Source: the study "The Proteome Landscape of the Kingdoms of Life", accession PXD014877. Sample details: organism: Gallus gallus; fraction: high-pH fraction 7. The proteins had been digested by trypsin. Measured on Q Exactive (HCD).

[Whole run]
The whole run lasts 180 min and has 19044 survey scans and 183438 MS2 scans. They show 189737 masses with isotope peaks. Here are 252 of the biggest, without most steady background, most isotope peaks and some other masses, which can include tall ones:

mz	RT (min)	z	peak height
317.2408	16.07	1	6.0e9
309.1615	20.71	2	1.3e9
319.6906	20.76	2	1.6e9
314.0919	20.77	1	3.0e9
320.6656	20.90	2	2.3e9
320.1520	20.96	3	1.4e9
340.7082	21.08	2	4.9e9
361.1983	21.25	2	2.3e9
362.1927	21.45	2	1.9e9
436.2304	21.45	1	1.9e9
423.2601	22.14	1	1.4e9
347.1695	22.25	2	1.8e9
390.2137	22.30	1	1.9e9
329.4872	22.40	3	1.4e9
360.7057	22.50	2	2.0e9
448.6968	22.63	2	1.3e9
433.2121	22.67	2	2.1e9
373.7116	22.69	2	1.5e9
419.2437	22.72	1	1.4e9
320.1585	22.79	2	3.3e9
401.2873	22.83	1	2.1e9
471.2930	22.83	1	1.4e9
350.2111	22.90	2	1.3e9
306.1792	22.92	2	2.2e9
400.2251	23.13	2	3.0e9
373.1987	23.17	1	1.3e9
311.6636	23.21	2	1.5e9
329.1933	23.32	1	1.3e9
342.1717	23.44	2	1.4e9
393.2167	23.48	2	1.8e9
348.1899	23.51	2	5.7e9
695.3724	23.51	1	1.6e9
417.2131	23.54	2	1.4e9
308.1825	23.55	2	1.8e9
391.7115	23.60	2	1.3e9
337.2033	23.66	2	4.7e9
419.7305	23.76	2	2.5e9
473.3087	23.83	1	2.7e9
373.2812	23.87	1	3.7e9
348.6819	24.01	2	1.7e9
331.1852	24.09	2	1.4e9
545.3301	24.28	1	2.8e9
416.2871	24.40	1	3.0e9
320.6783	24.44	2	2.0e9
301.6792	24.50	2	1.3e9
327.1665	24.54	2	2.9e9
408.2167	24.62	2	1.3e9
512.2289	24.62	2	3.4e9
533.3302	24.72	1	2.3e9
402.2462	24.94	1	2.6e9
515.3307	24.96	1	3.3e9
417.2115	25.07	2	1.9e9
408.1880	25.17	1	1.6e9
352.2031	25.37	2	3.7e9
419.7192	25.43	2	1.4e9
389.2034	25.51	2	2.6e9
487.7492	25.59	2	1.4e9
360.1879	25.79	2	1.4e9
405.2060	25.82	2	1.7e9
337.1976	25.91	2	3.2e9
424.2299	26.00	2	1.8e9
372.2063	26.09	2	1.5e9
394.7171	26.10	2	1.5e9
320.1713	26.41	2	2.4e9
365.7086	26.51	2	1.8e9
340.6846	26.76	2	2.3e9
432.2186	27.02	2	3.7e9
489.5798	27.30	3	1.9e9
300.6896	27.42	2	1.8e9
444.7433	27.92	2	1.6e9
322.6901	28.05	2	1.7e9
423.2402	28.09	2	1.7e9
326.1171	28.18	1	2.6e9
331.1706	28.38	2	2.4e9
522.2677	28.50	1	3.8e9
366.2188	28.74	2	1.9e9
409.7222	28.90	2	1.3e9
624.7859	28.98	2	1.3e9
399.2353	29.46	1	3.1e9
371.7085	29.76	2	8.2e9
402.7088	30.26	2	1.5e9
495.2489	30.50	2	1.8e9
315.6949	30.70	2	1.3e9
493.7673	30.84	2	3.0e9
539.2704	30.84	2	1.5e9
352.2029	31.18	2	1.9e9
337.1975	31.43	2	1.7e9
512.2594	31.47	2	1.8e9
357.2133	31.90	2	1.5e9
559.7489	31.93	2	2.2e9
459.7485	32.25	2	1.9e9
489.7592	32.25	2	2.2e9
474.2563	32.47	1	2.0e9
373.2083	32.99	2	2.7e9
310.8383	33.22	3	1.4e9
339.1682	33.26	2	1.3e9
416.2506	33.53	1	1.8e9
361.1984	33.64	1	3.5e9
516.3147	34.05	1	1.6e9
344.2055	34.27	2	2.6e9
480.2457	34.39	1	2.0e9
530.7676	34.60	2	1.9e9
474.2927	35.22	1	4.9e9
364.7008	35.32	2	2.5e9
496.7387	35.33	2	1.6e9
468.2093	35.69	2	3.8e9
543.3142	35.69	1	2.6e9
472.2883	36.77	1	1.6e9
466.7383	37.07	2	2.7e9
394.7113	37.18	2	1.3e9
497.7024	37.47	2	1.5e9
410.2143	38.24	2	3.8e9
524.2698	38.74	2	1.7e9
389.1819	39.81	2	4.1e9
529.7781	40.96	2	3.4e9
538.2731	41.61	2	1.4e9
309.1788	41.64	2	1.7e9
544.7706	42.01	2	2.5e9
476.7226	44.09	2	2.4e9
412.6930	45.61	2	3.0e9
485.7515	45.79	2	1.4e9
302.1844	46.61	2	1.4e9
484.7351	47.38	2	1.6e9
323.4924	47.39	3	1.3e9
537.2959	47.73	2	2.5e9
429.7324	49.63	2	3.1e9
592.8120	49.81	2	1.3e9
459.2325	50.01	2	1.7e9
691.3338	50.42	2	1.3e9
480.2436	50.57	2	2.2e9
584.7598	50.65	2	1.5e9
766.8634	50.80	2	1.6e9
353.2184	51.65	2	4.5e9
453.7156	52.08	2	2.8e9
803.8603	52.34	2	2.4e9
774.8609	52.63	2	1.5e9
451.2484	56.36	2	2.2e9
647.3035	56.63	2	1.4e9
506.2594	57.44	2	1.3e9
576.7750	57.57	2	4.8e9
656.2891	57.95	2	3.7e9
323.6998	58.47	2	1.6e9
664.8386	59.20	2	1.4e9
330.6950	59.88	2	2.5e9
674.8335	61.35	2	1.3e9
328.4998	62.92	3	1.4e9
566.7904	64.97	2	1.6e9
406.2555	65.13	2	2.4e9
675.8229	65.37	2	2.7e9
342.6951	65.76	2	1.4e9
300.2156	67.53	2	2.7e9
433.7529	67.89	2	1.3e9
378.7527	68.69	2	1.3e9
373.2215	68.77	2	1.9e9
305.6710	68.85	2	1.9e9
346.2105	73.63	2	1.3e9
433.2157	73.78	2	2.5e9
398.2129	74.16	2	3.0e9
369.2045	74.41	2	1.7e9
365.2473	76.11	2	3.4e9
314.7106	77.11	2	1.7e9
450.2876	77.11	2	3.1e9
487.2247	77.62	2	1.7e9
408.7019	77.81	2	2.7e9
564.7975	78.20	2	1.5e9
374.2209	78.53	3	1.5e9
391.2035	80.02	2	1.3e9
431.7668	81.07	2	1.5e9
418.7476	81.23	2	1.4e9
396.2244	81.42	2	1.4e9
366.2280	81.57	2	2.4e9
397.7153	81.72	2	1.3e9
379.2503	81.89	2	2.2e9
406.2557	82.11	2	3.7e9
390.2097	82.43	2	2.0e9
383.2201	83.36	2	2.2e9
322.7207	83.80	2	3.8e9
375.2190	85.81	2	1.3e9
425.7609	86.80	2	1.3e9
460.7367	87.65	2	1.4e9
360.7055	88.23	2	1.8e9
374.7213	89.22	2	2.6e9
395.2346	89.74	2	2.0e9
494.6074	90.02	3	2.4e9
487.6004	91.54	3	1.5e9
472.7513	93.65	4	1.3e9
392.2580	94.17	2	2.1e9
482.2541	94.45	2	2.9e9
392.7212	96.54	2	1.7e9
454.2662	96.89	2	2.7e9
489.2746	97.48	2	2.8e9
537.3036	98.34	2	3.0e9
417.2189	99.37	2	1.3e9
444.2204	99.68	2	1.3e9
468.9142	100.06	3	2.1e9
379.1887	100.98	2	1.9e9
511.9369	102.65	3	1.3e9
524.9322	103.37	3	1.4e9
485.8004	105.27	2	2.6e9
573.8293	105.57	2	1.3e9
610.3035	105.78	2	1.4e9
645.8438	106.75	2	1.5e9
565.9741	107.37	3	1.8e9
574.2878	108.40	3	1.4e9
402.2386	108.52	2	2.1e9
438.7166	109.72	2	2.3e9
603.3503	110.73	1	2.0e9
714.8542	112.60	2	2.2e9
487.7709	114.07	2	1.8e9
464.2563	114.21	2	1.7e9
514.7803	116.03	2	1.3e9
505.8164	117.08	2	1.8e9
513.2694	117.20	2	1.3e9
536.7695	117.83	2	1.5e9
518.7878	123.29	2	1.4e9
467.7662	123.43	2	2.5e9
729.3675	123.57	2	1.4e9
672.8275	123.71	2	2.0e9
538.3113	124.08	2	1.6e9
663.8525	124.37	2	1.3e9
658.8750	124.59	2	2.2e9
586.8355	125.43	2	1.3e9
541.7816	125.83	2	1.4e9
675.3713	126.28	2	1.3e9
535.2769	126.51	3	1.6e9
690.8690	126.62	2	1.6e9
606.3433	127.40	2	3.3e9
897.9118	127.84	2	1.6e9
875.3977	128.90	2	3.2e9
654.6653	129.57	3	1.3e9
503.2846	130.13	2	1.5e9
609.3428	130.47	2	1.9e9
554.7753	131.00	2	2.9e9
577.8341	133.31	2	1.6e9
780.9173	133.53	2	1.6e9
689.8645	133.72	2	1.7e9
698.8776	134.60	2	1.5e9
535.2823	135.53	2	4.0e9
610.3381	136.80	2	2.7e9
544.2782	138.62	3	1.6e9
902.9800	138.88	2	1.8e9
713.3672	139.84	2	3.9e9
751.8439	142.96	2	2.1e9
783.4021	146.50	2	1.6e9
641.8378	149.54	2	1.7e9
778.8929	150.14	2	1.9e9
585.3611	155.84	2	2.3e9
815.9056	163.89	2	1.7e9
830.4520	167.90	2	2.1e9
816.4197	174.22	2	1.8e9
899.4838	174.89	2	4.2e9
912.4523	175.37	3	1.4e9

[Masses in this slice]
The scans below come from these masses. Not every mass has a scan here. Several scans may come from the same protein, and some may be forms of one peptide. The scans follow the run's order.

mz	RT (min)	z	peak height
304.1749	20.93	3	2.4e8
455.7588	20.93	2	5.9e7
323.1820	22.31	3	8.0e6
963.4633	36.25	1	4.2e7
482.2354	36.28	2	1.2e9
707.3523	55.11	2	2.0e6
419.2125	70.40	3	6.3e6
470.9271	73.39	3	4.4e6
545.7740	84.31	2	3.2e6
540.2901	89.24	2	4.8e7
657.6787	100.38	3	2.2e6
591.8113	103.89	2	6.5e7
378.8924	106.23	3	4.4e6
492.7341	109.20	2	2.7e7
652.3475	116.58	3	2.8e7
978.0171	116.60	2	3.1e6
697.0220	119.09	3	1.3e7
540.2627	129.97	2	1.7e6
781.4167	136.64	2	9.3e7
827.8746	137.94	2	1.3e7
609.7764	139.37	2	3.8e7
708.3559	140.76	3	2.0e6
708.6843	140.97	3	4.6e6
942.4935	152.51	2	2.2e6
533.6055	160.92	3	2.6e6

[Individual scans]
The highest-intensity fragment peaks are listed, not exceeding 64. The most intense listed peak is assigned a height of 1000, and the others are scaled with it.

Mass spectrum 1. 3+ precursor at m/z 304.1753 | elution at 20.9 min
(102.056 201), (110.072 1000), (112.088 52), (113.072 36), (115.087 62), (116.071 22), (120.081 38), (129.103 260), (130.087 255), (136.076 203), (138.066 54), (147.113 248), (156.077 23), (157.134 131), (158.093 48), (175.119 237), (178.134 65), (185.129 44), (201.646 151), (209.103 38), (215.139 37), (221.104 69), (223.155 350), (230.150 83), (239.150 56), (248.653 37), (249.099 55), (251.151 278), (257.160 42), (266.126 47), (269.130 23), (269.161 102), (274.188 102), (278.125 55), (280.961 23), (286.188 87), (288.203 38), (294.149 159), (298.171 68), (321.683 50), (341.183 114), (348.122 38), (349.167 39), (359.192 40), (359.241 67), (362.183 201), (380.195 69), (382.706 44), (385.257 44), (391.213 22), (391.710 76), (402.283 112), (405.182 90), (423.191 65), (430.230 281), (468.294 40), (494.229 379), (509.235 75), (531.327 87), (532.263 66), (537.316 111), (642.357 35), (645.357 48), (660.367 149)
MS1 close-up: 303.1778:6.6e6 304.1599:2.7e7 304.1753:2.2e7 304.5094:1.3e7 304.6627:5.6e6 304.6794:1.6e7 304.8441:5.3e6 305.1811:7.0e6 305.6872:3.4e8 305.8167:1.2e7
Marked peaks:
- y1, 147.113
- y3, 402.283
- y3^2, 201.646
- y4, 531.327
- y5, 660.367
- b2, 251.151
- b3, 380.195
- b4, 509.235
- b6^2, 382.706
- y1-H2O, 129.103
- y1-NH3, 130.087
- y2-NH3, 286.188
- y3-NH3, 385.257
- y4-H2O^2, 257.160
- y5-H2O, 642.357
- y5-H2O^2, 321.683
- b3-H2O, 362.183
- a2, 223.155
- prec-H2O^3, 298.171
- imm E, 102.056
- imm H, 110.072
- imm R-NH3, 112.088
Putative IDs:
#1 HIEEVRK (high)
From: Stathmin (STMN1, P31395)

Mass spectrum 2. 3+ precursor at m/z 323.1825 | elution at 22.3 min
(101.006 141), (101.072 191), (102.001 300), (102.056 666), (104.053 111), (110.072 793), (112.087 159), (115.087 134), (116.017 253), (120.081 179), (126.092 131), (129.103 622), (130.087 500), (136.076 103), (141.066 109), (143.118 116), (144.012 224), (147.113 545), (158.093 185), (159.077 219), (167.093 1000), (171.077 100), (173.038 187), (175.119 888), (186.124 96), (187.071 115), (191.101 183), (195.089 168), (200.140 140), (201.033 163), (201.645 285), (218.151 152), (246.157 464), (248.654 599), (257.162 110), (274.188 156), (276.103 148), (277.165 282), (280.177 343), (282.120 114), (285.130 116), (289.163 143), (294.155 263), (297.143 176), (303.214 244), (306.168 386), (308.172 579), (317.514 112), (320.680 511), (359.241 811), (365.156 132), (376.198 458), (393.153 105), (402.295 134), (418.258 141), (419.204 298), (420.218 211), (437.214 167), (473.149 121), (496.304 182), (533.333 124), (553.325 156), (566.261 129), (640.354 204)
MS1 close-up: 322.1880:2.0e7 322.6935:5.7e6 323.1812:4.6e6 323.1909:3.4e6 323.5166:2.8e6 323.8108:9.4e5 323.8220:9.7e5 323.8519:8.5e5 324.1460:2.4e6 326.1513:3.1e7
Compared with scan 1, this peptide measures about 57.02 Da heavier. Recurring here: scan 1's y1 and y3^2. Moved by the same mass: that scan's b2 to 308.172, b3 to 437.214, b4 to 566.261.
Marked peaks:
- y1, 147.113
- y2, 303.214
- y3^2, 201.645
- b2, 308.172
- b3, 437.214
- b4, 566.261
- y1-H2O, 129.103
- y1-NH3, 130.087
- y4-H2O^2, 257.162
- b3-H2O, 419.204
- a1, 167.093
- a2, 280.177
- imm E, 102.056
- imm H, 110.072
- imm R-NH3, 112.087
Putative IDs:
#1 H(cam)IEEVRK (moderate)
#2 (cam)-HIEEVRK (very low)
Localization is not certain.
From: Stathmin (STMN1, P31395)

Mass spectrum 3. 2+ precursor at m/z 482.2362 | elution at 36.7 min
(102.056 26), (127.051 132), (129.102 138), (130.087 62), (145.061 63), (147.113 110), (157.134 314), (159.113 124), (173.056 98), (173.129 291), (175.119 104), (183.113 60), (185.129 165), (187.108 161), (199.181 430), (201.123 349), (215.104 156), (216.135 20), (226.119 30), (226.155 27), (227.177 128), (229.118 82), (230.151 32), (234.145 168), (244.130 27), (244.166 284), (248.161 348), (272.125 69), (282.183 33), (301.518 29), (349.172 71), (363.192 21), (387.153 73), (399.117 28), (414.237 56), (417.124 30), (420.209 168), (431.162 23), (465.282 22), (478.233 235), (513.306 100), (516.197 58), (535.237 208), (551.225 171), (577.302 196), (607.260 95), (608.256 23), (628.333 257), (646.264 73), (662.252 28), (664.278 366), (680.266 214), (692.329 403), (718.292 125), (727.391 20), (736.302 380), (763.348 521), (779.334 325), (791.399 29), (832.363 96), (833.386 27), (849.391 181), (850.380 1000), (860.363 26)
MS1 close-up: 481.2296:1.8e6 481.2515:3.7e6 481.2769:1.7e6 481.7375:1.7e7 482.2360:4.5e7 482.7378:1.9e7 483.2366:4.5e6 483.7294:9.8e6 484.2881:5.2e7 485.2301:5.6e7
Marked peaks:
- y1, 147.113
- y2, 248.161
- y3, 363.192
- y4, 420.209
- y5, 535.237
- y6, 664.278
- y7, 763.348
- y8, 850.380
- b2, 201.123
- y1-H2O, 129.102
- y1-NH3, 130.087
- y2-H2O, 230.151
- y6-H2O, 646.264
- y8-H2O, 832.363
- b2-H2O, 183.113
- b3-H2O, 282.183
- a2, 173.129
- internal-EDGD, 417.124
- imm E, 102.056
Putative IDs:
#1 ISVEDGDTK (very high)
From: rRNA 2'-O-methyltransferase fibrillarin (A0A8V0X119)

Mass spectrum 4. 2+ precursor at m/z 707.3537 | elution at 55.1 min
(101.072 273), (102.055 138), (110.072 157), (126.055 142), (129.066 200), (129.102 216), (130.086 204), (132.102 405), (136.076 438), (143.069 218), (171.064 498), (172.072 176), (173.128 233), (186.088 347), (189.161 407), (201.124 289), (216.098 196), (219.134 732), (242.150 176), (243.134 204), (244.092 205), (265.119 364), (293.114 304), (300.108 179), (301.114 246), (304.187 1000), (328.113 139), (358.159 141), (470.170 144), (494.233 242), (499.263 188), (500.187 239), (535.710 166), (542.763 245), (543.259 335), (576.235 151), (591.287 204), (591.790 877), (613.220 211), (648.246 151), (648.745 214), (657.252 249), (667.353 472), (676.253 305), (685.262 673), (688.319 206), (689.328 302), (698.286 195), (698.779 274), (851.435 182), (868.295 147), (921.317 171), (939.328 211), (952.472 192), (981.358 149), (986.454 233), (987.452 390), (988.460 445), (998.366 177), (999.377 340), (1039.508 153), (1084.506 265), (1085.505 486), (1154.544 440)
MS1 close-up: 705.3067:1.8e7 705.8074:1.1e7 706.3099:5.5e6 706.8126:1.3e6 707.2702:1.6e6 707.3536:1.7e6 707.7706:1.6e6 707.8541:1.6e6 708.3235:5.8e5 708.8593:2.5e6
Marked peaks:
- y1, 132.102
- b4, 499.263
- b6, 667.353
- b8, 851.435
- b9, 952.472
- b10, 1039.508
- b11, 1154.544
- y2-H2O, 242.150
- y2-NH3, 243.134
- y3-NH3, 358.159
- a2, 201.124
- imm Q, 101.072
- imm E, 102.055
Putative IDs:
#1 VENRPAPSTSDQL (high)
From: VPS33B late endosome and lysosome associated (VPS33B, A0A3S5ZPB6)

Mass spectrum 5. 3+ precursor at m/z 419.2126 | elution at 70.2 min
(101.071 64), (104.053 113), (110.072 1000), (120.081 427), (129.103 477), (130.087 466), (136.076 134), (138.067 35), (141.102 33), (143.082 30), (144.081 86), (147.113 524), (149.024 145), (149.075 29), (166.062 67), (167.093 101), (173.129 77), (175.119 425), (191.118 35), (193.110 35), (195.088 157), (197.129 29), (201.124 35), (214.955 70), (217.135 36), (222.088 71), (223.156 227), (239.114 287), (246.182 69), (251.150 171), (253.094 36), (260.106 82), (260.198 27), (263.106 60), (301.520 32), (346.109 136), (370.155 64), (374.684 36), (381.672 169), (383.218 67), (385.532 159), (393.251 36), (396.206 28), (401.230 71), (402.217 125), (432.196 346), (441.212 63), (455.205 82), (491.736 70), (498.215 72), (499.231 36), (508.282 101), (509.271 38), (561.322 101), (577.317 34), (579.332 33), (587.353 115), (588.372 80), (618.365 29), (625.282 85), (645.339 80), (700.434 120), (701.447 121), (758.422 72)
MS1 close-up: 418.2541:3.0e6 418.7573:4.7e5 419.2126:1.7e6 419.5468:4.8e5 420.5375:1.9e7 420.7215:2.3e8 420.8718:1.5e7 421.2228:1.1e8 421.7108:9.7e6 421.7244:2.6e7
Marked peaks:
- y1, 147.113
- y2, 246.182
- y3, 393.251
- y3^2, 197.129
- y4, 508.282
- y5, 645.339
- y6, 758.422
- y8^2, 509.271
- y9^3, 385.532
- b2, 239.114
- b3, 370.155
- b4, 498.215
- b6^2, 374.684
- b7^2, 432.196
- y1-H2O, 129.103
- y1-NH3, 130.087
- internal-LH-CO, 223.156
- internal-LH, 251.150
- internal-HD, 253.094
- internal-MQ, 260.106
- internal-DF, 263.106
- internal-HDFV, 499.231
- imm Q, 101.071
- imm M, 104.053
- imm H, 110.072
- imm F, 120.081
Putative IDs:
#1 THMQLHDFVK (very high)
From: DENN domain-containing protein 3 (DENND3, A0A1D5NUL1)

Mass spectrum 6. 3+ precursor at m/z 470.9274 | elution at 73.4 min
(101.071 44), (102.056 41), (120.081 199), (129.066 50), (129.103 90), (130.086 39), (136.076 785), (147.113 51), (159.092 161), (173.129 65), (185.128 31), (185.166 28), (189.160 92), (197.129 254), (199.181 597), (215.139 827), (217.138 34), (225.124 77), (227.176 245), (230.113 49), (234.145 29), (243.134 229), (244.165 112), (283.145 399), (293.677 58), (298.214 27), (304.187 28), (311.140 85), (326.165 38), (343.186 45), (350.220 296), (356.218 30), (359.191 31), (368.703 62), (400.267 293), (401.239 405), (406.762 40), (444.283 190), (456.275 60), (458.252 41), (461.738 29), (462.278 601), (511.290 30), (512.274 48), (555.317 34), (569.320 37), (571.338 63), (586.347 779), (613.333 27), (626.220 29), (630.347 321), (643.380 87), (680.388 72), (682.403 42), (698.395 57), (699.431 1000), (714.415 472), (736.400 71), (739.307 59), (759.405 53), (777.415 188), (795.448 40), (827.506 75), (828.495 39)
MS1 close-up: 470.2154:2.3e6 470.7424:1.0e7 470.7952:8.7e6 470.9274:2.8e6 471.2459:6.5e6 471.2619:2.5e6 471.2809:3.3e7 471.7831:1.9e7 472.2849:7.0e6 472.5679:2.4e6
Marked peaks:
- y1, 147.113
- y2, 234.145
- b2^2, 129.103
- b5, 586.347
- b5^2, 293.677
- b6, 699.431
- b6^2, 350.220
- b7, 828.495
- b8^2, 458.252
- y1-NH3, 130.086
- b5-NH3, 569.320
- b6-NH3, 682.403
Putative IDs:
#1 KKISELESM(ox)LSK via the M+2 peak (low)
From: Dystonin (DST, A0A8V0XCG5), if the peptide is right

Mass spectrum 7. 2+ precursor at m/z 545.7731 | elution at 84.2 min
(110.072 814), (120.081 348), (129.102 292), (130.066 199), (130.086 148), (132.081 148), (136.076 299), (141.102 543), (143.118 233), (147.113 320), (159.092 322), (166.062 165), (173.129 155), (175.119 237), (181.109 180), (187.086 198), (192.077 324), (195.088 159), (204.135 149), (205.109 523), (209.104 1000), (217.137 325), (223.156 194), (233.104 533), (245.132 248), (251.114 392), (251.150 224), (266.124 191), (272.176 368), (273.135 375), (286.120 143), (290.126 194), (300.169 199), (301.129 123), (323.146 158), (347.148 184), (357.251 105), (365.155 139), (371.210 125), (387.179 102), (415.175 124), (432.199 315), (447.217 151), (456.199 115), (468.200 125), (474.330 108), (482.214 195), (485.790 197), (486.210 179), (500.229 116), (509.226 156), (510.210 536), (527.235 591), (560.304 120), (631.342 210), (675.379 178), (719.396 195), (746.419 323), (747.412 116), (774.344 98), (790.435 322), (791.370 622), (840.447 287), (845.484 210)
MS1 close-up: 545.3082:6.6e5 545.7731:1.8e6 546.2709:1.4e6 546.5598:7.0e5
Marked peaks:
- y1, 147.113
- y2, 204.135
- y4, 447.217
- y5, 560.304
- y6, 631.342
- y7, 791.370
- b2, 300.169
- y1-H2O, 129.102
- y1-NH3, 130.086
- y7-NH3, 774.344
- y7-H2O^2, 387.179
- a2, 272.176
- a3, 432.199
- imm W, 159.092
Putative IDs:
#1 LWC(cam)ALNEGK (very high)
From: DENN domain-containing protein 3 (DENND3, A0A1D5NUL1)

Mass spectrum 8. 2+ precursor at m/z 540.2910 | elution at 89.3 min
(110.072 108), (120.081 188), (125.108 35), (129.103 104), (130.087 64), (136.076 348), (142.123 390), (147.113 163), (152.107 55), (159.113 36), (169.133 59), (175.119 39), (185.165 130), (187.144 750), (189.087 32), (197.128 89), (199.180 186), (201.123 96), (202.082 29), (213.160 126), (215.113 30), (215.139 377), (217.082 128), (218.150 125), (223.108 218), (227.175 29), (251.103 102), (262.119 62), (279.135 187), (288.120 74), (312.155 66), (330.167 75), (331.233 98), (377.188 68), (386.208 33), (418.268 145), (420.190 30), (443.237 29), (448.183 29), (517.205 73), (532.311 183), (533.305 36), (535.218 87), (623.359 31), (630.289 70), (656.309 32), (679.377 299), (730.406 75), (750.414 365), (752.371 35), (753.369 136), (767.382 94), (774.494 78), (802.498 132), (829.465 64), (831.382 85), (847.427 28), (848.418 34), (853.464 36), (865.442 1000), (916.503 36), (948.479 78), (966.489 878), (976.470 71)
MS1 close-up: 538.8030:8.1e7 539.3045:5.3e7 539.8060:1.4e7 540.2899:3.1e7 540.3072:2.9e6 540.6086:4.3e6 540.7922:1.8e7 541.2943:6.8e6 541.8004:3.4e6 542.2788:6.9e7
Marked peaks:
- y1, 147.113
- y2, 218.150
- y3, 331.233
- y4, 418.268
- y5, 532.311
- y6, 679.377
- y7, 750.414
- y8, 865.442
- y9, 966.489
- b2, 215.139
- b3, 330.167
- y1-H2O, 129.103
- y1-NH3, 130.087
- y2-NH3, 201.123
- y8-H2O, 847.427
- y8-NH3, 848.418
- y9-H2O, 948.479
- b2-H2O, 197.128
- b3-H2O, 312.155
- a2, 187.144
- internal-TD-CO, 189.087
- internal-NS, 202.082
- internal-TD, 217.082
- internal-FN, 262.119
- internal-TDA, 288.120
- internal-AFNS, 420.190
- internal-DAFN, 448.183
- imm F, 120.081
Putative IDs:
#1 ITDAFNSLAK (very high)
From: VPS33B late endosome and lysosome associated (VPS33B, A0A3S5ZPB6)

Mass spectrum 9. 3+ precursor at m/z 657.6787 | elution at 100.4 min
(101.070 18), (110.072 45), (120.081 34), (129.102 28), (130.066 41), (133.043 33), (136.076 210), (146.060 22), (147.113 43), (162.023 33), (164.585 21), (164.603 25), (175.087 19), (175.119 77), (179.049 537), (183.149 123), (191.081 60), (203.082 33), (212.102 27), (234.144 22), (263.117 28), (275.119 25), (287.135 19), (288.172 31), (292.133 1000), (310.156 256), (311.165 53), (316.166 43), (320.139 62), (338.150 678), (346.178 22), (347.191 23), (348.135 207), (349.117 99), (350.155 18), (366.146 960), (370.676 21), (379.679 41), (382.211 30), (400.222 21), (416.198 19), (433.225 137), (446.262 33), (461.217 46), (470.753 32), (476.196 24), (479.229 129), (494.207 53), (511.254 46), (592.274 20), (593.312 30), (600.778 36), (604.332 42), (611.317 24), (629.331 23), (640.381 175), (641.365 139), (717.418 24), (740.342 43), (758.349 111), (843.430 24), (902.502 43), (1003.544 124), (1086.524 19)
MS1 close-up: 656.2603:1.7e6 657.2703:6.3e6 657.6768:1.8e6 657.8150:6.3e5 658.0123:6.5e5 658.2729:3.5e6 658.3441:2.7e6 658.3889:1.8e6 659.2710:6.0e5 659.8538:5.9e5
Marked peaks:
- y1, 147.113
- y4, 446.262
- y6, 604.332
- y7, 717.418
- y9, 902.502
- y10, 1003.544
- b6, 611.317
- b7, 758.349
- b7^2, 379.679
- y1-H2O, 129.102
- b7-H2O, 740.342
- b7-H2O^2, 370.676
- imm Q, 101.070
- imm H, 110.072
Putative IDs:
#1 ALHTSTM(ox)PITGQLSAAVEK (high)
From: Methyl-CpG binding domain protein 3 (MBD3, A0A8V1AFX7)

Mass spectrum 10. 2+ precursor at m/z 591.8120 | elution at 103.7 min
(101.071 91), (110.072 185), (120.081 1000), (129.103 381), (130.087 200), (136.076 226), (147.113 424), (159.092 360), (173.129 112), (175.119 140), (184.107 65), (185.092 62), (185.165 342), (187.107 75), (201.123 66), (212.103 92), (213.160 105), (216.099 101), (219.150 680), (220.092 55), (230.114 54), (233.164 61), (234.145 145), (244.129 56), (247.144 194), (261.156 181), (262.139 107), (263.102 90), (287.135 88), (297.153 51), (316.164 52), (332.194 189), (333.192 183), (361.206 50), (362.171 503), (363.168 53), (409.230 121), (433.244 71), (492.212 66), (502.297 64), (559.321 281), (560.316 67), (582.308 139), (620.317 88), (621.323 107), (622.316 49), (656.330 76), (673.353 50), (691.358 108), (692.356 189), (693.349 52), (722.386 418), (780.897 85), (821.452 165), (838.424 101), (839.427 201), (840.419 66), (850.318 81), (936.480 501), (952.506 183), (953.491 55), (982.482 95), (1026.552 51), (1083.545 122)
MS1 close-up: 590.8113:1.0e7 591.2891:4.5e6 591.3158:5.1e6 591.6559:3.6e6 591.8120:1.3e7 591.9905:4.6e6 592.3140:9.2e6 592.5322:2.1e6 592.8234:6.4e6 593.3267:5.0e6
Marked peaks:
- y1, 147.113
- y2, 261.156
- y3, 332.194
- y5, 502.297
- y6, 559.321
- y7, 722.386
- y8, 821.452
- y9, 936.480
- y10, 1083.545
- b2, 247.144
- b3, 362.171
- y1-H2O, 129.103
- y1-NH3, 130.087
- y2-NH3, 244.129
- a2, 219.150
- internal-FD, 263.102
- imm F, 120.081
- imm Y, 136.076
Putative IDs:
#1 VFDVYGGIANK (very high)
From: Annexin (ANXA4, A0A8V0Z731)

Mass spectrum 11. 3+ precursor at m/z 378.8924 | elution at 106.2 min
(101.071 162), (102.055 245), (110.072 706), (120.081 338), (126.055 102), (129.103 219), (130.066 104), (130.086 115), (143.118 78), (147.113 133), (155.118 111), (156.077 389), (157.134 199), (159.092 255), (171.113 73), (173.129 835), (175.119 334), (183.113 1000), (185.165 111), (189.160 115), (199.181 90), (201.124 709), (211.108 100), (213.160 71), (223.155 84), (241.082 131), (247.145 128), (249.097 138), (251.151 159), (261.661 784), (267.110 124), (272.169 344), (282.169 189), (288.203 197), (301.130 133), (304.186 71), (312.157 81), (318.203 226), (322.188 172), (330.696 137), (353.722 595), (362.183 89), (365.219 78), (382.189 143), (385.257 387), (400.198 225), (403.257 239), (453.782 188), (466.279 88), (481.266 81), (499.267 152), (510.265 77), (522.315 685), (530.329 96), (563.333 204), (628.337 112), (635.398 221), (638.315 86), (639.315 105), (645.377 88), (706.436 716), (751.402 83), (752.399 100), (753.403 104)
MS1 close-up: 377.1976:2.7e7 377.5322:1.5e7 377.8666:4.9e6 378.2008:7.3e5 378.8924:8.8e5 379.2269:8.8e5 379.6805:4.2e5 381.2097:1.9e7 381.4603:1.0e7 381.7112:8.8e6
Marked peaks:
- y1, 175.119
- y2, 272.169
- y3, 385.257
- y4, 522.315
- y4^2, 261.661
- y5, 635.398
- y5^2, 318.203
- y6, 706.436
- y6^2, 353.722
- y7^2, 403.257
- y8^2, 453.782
- b2-H2O, 211.108
- b3-H2O, 312.157
- a1, 102.055
- a2, 201.124
- internal-VA-CO, 143.118
- internal-VA, 171.113
- internal-IH-CO, 223.155
- internal-IH, 251.151
- internal-AIH, 322.188
- imm H, 110.072
Putative IDs:
#1 EVTVAIHLPR (very high)
From: AlkB homolog 4, lysine demethylase (ALKBH4, A0A8V1AJG2)

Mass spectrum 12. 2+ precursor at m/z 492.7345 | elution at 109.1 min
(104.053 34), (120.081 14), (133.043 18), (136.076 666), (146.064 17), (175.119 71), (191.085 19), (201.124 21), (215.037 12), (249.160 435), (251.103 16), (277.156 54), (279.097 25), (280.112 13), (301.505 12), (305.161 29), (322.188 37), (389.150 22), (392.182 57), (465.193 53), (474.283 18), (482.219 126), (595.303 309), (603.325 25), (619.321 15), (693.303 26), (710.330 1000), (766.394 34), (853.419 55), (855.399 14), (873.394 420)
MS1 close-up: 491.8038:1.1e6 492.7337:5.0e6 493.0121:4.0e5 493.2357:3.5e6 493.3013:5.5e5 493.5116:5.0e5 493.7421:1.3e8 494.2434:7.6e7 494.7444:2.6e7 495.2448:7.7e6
Marked peaks:
- y1, 175.119
- y3, 474.283
- y4, 603.325
- y5, 766.394
- y6, 853.419
- a2, 191.085
- imm M, 104.053
- imm Y, 136.076
Putative IDs:
#1 MSYELWR (high)
#2 M(ox)LELC(cam)FR (very low)
More than one peptide fits the precursor and some of the fragments.
From: VPS33B late endosome and lysosome associated (VPS33B, A0A3S5ZPB6)

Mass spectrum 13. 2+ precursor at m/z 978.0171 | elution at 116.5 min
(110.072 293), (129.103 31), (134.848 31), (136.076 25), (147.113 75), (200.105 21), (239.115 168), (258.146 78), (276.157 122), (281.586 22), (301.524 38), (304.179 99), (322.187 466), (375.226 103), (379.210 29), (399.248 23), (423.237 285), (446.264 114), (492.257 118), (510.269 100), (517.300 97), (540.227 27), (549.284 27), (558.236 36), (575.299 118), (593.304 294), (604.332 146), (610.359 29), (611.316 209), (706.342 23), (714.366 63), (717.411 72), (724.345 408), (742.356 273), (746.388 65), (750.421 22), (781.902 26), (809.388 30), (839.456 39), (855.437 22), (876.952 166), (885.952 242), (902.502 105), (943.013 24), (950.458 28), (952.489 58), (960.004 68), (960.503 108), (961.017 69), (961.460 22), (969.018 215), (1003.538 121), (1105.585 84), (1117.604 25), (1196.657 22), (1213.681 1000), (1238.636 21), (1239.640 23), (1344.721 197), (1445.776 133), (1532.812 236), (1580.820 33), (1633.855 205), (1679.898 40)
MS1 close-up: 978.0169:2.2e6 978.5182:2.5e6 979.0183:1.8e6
Relative to scan 9, this peptide measures about 15.99 Da lighter. Shared peaks include scan 9's b6, y1, y4, y6, y7, y9 and y10. Shifted by that mass: that scan's b7 to 742.356.
Marked peaks:
- y1, 147.113
- y2, 276.157
- y3, 375.226
- y4, 446.264
- y5, 517.300
- y6, 604.332
- y7, 717.411
- y9, 902.502
- y10, 1003.538
- y12, 1213.681
- y13, 1344.721
- y14, 1445.776
- y15, 1532.812
- y16, 1633.855
- y17^2, 885.952
- b3, 322.187
- b4, 423.237
- b5, 510.269
- b6, 611.316
- b7, 742.356
- b9, 952.489
- b12, 1238.636
- b16, 1580.820
- b17, 1679.898
- y1-H2O, 129.103
- y2-H2O, 258.146
- y12-NH3, 1196.657
- y17-H2O^2, 876.952
- b3-H2O, 304.179
- b5-H2O, 492.257
- b6-H2O, 593.304
- b7-H2O, 724.345
- b15-H2O^2, 746.388
- b16-H2O^2, 781.902
- a7, 714.366
- prec-H2O^2, 969.018
- internal-HT, 239.115
- internal-PITGQL, 610.359
- imm H, 110.072
- b12 isotope, 1239.640
Putative IDs:
#1 ALHTSTMPITGQLSAAVEK (very high)
From: Methyl-CpG binding domain protein 3 (MBD3, A0A8V1AFX7)

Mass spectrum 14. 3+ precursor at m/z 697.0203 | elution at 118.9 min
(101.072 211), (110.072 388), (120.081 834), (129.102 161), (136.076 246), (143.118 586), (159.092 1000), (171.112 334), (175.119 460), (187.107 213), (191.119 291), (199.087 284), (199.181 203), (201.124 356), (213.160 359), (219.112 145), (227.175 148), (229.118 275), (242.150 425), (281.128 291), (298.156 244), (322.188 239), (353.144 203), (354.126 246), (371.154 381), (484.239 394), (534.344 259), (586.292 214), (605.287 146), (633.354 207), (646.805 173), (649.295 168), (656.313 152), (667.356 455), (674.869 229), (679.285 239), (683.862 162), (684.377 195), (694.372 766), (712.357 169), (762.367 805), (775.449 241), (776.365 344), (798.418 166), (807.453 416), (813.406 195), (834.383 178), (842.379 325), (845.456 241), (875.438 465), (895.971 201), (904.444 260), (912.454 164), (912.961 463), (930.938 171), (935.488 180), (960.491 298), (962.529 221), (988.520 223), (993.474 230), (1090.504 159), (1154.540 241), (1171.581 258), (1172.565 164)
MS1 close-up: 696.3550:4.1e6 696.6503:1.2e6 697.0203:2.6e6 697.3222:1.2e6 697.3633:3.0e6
Against scan 4, this peptide measures about 675.35 Da heavier. The peaks in common include that scan's b6 and b11. Moved by the same mass: scan 4's y1 to 807.453 (y6 here).
Marked peaks:
- y1, 175.119
- y4, 534.344
- y5, 694.372
- y6, 807.453
- b2, 229.118
- b6, 667.356
- b11, 1154.540
- a2, 201.124
- imm Q, 101.072
- imm F, 120.081
Putative IDs:
#1 VENRPAPSTSDQLC(cam)FLVR (high)
From: VPS33B late endosome and lysosome associated (VPS33B, A0A3S5ZPB6)

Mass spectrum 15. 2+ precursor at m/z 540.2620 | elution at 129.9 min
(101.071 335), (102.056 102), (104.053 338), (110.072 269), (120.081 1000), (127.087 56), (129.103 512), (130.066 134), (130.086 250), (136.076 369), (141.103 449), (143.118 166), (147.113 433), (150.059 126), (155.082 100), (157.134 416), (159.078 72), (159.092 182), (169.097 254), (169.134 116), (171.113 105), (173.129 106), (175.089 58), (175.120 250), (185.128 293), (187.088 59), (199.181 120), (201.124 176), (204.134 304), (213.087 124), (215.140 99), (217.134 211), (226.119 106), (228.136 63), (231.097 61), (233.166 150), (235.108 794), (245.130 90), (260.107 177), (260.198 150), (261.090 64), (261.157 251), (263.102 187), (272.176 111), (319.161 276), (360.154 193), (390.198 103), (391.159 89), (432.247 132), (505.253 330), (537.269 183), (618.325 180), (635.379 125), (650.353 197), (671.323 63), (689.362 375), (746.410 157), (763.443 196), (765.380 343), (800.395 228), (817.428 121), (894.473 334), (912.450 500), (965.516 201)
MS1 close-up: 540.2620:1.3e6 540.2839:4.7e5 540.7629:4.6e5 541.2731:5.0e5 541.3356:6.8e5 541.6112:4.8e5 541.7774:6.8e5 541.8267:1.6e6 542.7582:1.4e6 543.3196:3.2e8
Marked peaks:
- y1, 147.113
- y2, 204.134
- y3, 319.161
- y4, 432.247
- y5, 618.325
- y6, 689.362
- y7, 817.428
- b2, 263.102
- b3, 391.159
- y1-H2O, 129.103
- y1-NH3, 130.086
- y7-NH3, 800.395
- a2, 235.108
- imm Q, 101.071
- imm F, 120.081
- imm W, 159.092
Putative IDs:
#1 DFQAWLDGK (very high)
From: Dystonin (DST, A0A8V0XCG5)

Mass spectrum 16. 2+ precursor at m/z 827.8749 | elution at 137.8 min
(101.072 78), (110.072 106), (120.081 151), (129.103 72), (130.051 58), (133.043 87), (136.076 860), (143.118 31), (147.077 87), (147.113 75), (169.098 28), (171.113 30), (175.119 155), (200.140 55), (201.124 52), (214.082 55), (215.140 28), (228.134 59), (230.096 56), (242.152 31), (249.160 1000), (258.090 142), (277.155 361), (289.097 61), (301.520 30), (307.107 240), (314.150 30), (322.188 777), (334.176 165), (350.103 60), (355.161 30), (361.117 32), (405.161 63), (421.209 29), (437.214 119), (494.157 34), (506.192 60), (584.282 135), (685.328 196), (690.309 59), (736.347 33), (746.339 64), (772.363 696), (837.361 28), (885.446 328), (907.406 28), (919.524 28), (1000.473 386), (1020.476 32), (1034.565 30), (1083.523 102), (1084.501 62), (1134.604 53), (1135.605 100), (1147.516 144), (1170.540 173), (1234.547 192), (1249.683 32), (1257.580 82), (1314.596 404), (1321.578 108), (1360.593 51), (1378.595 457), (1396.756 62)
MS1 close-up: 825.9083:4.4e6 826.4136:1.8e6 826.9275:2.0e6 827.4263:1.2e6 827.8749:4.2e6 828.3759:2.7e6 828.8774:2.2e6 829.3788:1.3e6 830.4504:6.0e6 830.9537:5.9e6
Marked peaks:
- y1, 175.119
- y2, 322.188
- y3, 437.214
- y4, 584.282
- y5, 685.328
- y6, 772.363
- y7, 885.446
- y8, 1000.473
- y9, 1147.516
- y10, 1234.547
- y11, 1321.578
- y12, 1378.595
- y13^2, 746.339
- b2, 277.155
- b3, 334.176
- b4, 421.209
- y10-CH4SO, 1170.540
- y11-CH4SO, 1257.580
- y12-CH4SO, 1314.596
- y12-H2O, 1360.593
- a2, 249.160
- internal-LG-CO, 143.118
- internal-LG, 171.113
- internal-LS, 201.124
- internal-SM(ox)D, 350.103
- imm F, 120.081
- imm Y, 136.076
Putative IDs:
#1 YLGSSM(ox)DLSTFDFR (very high)
From: Methyl-CpG binding domain protein 3 (MBD3, A0A8V1AFX7)

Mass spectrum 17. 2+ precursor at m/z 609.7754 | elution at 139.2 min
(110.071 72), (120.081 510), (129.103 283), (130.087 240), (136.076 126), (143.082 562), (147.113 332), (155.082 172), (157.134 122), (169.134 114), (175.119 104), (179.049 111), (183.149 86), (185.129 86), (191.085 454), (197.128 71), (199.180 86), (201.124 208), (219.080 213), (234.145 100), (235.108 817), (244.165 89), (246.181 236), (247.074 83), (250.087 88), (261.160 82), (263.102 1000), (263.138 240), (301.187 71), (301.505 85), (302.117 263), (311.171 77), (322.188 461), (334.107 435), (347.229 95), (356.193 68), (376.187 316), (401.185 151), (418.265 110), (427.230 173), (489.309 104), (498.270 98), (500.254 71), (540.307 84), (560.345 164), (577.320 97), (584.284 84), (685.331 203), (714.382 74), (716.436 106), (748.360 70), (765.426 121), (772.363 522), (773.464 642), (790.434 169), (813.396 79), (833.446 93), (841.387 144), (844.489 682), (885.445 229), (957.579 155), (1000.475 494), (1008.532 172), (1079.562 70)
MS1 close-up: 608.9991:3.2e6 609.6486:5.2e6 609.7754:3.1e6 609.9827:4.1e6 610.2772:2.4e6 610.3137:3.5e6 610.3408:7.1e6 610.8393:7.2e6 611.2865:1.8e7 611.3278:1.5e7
Against scan 16, this peptide measures about 436.20 Da lighter. Recurring here: scan 16's y1, y2, y4, y5, y6, y7 and y8.
Marked peaks:
- y1, 175.119
- y2, 322.188
- y4, 584.284
- y5, 685.331
- y6, 772.363
- y7, 885.445
- y8, 1000.475
- b2, 219.080
- b3, 334.107
- a2, 191.085
- imm F, 120.081
Putative IDs:
#1 SMDLSTFDFR (very high)
From: Methyl-CpG binding domain protein 3 (MBD3, A0A8V1AFX7)

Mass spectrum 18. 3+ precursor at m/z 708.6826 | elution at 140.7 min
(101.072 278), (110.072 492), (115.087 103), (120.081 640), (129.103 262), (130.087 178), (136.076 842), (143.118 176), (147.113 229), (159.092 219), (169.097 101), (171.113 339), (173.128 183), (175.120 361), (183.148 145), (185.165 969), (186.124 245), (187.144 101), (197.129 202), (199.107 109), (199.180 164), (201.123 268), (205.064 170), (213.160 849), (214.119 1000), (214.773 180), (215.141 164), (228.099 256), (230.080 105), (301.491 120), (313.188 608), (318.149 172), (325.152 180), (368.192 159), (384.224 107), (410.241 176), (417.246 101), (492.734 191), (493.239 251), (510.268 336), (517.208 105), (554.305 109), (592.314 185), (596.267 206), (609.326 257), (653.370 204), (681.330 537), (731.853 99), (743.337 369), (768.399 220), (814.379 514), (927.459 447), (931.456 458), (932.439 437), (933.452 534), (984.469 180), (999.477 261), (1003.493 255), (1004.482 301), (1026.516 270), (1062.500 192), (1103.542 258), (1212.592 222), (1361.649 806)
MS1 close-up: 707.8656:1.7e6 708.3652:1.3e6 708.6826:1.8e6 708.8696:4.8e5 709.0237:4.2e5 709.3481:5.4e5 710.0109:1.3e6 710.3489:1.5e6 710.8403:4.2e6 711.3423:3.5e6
Marked peaks:
- y1, 175.120
- y3, 417.246
- y4, 554.305
- y5, 653.370
- y6, 768.399
- y7, 931.456
- y8, 1062.500
- y11, 1361.649
- y11^2, 681.330
- y12^2, 731.853
- b2, 213.160
- a2, 185.165
- internal-IGM(ox), 318.149
- imm H, 110.072
- imm Y, 136.076
Putative IDs:
#1 VIIGM(ox)MTPTTMYDVHELR via the M+1 peak (low)
#2 VIIGMM(ox)TPTTMYDVHELR via the M+1 peak (low)
Localization is not certain.
From: Annexin (ANXA4, A0A8V0Z731)

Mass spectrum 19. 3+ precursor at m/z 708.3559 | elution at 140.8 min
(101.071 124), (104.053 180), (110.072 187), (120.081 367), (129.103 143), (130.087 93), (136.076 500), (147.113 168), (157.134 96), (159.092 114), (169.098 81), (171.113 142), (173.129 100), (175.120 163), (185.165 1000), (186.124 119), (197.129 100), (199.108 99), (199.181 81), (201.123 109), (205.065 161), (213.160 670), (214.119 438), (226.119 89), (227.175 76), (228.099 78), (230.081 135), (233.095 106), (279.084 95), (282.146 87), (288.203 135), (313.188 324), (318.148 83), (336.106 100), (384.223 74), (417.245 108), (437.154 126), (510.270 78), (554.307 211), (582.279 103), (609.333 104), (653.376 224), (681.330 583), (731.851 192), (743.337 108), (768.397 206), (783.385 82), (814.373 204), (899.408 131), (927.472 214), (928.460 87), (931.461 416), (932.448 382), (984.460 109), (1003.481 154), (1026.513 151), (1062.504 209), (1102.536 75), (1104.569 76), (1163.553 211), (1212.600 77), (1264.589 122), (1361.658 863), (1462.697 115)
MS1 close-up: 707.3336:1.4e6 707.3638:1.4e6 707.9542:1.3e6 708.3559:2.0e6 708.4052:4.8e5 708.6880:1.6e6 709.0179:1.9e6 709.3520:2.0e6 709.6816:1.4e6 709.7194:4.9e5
Marked peaks:
- y1, 175.120
- y2, 288.203
- y3, 417.245
- y4, 554.307
- y5, 653.376
- y6, 768.397
- y7, 931.461
- y8, 1062.504
- y9, 1163.553
- y9^2, 582.279
- y10, 1264.589
- y11, 1361.658
- y11^2, 681.330
- y12, 1462.697
- y12^2, 731.851
- y15^2, 899.408
- b2, 213.160
- y17-H2O^2, 1003.481
- a2, 185.165
- internal-IG, 171.113
- internal-TP, 199.108
- internal-II-CO, 199.181
- internal-GM(ox), 205.065
- internal-II, 227.175
- internal-MT, 233.095
- internal-M(ox)M, 279.084
- internal-IGM(ox), 318.148
- internal-GM(ox)M, 336.106
- internal-GM(ox)MT, 437.154
- imm M, 104.053
- imm H, 110.072
- imm Y, 136.076
Putative IDs:
#1 VIIGM(ox)MTPTTMYDVHELR (low)
#2 VIIGMM(ox)TPTTMYDVHELR (low)
Localization is not certain.
From: Annexin (ANXA4, A0A8V0Z731)

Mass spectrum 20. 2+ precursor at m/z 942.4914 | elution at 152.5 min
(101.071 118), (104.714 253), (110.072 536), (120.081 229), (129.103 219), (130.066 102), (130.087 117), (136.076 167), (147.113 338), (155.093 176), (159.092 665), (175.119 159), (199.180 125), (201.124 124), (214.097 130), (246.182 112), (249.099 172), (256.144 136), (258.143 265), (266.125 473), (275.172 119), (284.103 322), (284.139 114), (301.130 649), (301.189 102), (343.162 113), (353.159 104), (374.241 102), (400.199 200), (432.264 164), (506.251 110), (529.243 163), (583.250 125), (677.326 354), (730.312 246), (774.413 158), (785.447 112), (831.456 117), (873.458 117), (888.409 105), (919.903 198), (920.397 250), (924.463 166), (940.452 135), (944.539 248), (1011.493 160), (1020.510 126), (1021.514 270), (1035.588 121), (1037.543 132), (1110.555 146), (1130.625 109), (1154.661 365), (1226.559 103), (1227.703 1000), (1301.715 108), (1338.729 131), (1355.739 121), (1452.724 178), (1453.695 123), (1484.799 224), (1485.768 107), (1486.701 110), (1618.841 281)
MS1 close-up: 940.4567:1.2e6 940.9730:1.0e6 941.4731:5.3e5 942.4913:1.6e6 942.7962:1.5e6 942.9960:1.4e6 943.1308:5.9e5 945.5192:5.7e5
Marked peaks:
- y1, 147.113
- y7, 831.456
- y8, 944.539
- y10, 1130.625
- y11, 1227.703
- y12, 1355.739
- y13, 1484.799
- b2, 301.130
- b3, 400.199
- b4, 529.243
- b8, 940.452
- y1-H2O, 129.103
- y1-NH3, 130.087
- y12-NH3, 1338.729
- b2-NH3, 284.103
- internal-NVE, 343.162
- imm Q, 101.071
- imm W, 159.092
Putative IDs:
#1 WNVEQPSVLNQSLELK (high)
From: DNA helicase (SMARCAD1, A0A8V0XPD1)

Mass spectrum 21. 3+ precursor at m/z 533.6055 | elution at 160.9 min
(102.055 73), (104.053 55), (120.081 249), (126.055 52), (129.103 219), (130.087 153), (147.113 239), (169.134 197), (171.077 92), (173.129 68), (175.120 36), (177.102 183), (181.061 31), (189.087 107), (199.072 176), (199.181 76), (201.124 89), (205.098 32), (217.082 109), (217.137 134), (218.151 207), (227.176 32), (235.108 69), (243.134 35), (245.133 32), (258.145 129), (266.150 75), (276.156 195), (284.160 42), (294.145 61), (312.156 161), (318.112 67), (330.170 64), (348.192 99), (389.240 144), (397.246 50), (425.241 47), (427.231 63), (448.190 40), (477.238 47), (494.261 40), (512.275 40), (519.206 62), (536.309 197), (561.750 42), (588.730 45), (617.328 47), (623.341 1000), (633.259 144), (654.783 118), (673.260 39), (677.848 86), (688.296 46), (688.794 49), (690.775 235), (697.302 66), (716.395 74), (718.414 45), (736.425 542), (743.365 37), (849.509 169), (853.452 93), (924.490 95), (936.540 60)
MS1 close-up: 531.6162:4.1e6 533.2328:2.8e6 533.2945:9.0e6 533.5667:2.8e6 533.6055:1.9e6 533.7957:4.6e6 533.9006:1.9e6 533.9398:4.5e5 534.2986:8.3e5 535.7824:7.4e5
Marked peaks:
- y1, 175.120
- y5, 617.328
- y6, 716.395
- y7, 853.452
- y7^2, 427.231
- y8, 924.490
- y12^2, 677.848
- y13^2, 743.365
- b2, 245.133
- a2, 217.137
- imm E, 102.055
- imm M, 104.053
Putative IDs:
#1 LMADMLAHVEELAR (low)
#2 LMADMLAHVEEIAR (low)
Leucine and isoleucine cannot be told apart here.
From: Methyl-CpG binding domain protein 3 (MBD3, A0A8V1AFX7)

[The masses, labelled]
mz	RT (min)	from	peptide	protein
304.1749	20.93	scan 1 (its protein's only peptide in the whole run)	HIEEVRK	STMN1 (rests on one peptide)
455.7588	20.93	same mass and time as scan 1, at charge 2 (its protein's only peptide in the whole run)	HIEEVRK	STMN1 (rests on one peptide)
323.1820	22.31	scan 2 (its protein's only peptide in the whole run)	H(cam)IEEVRK (site uncertain)	STMN1 (rests on one peptide)
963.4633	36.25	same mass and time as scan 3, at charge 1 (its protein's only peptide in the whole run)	ISVEDGDTK	rRNA 2'-O-methyltransferase fibrillarin (A0A8V0X119) (rests on one peptide)
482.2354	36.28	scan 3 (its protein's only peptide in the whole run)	ISVEDGDTK	rRNA 2'-O-methyltransferase fibrillarin (A0A8V0X119) (rests on one peptide)
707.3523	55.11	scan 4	VENRPAPSTSDQL	VPS33B
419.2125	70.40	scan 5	THMQLHDFVK	DENND3
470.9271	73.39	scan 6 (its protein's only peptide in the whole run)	KKISELESM(ox)LSK via the M+2 peak (only a guess)	DST, if the peptide is right (rests on one peptide)
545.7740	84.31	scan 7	LWC(cam)ALNEGK	DENND3
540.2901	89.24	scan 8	ITDAFNSLAK	VPS33B
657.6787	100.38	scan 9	ALHTSTM(ox)PITGQLSAAVEK	MBD3
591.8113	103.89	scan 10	VFDVYGGIANK	ANXA4
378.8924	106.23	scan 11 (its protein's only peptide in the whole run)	EVTVAIHLPR	ALKBH4 (rests on one peptide)
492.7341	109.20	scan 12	MSYELWR	VPS33B
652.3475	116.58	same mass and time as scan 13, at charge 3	ALHTSTMPITGQLSAAVEK	MBD3
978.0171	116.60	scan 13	ALHTSTMPITGQLSAAVEK	MBD3
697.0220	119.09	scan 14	VENRPAPSTSDQLC(cam)FLVR	VPS33B
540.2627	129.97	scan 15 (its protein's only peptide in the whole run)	DFQAWLDGK	DST (rests on one peptide)
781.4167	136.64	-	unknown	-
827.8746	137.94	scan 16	YLGSSM(ox)DLSTFDFR	MBD3
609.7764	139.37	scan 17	SMDLSTFDFR	MBD3
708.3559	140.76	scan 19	VIIGM(ox)MTPTTMYDVHELR (site uncertain)	ANXA4
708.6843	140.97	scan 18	VIIGM(ox)MTPTTMYDVHELR via the M+1 peak (site uncertain)	ANXA4
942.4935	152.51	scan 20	WNVEQPSVLNQSLELK	SMARCAD1
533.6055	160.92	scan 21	LMADMLAHVEELAR (I or L uncertain)	MBD3

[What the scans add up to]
- Scans 4, 8, 12 and 14: 4 peptides of VPS33B late endosome and lysosome associated (VPS33B, A0A3S5ZPB6). These scans cover residues 69-86, 202-208 and 471-480 of its 617 residues.
- Scans 5 and 7: 2 peptides of DENN domain-containing protein 3 (DENND3, A0A1D5NUL1). These scans cover residues 718-727 and 990-998 of its 1270 residues.
- Scans 9, 13, 16, 17 and 21: 4 peptides of Methyl-CpG binding domain protein 3 (MBD3, A0A8V1AFX7). These scans cover residues 171-184, 303-321 and 362-375 of its 408 residues.
- Scans 10, 18 and 19: 2 peptides of Annexin (ANXA4, A0A8V0Z731). These scans cover residues 93-110 and 222-232 of its 333 residues.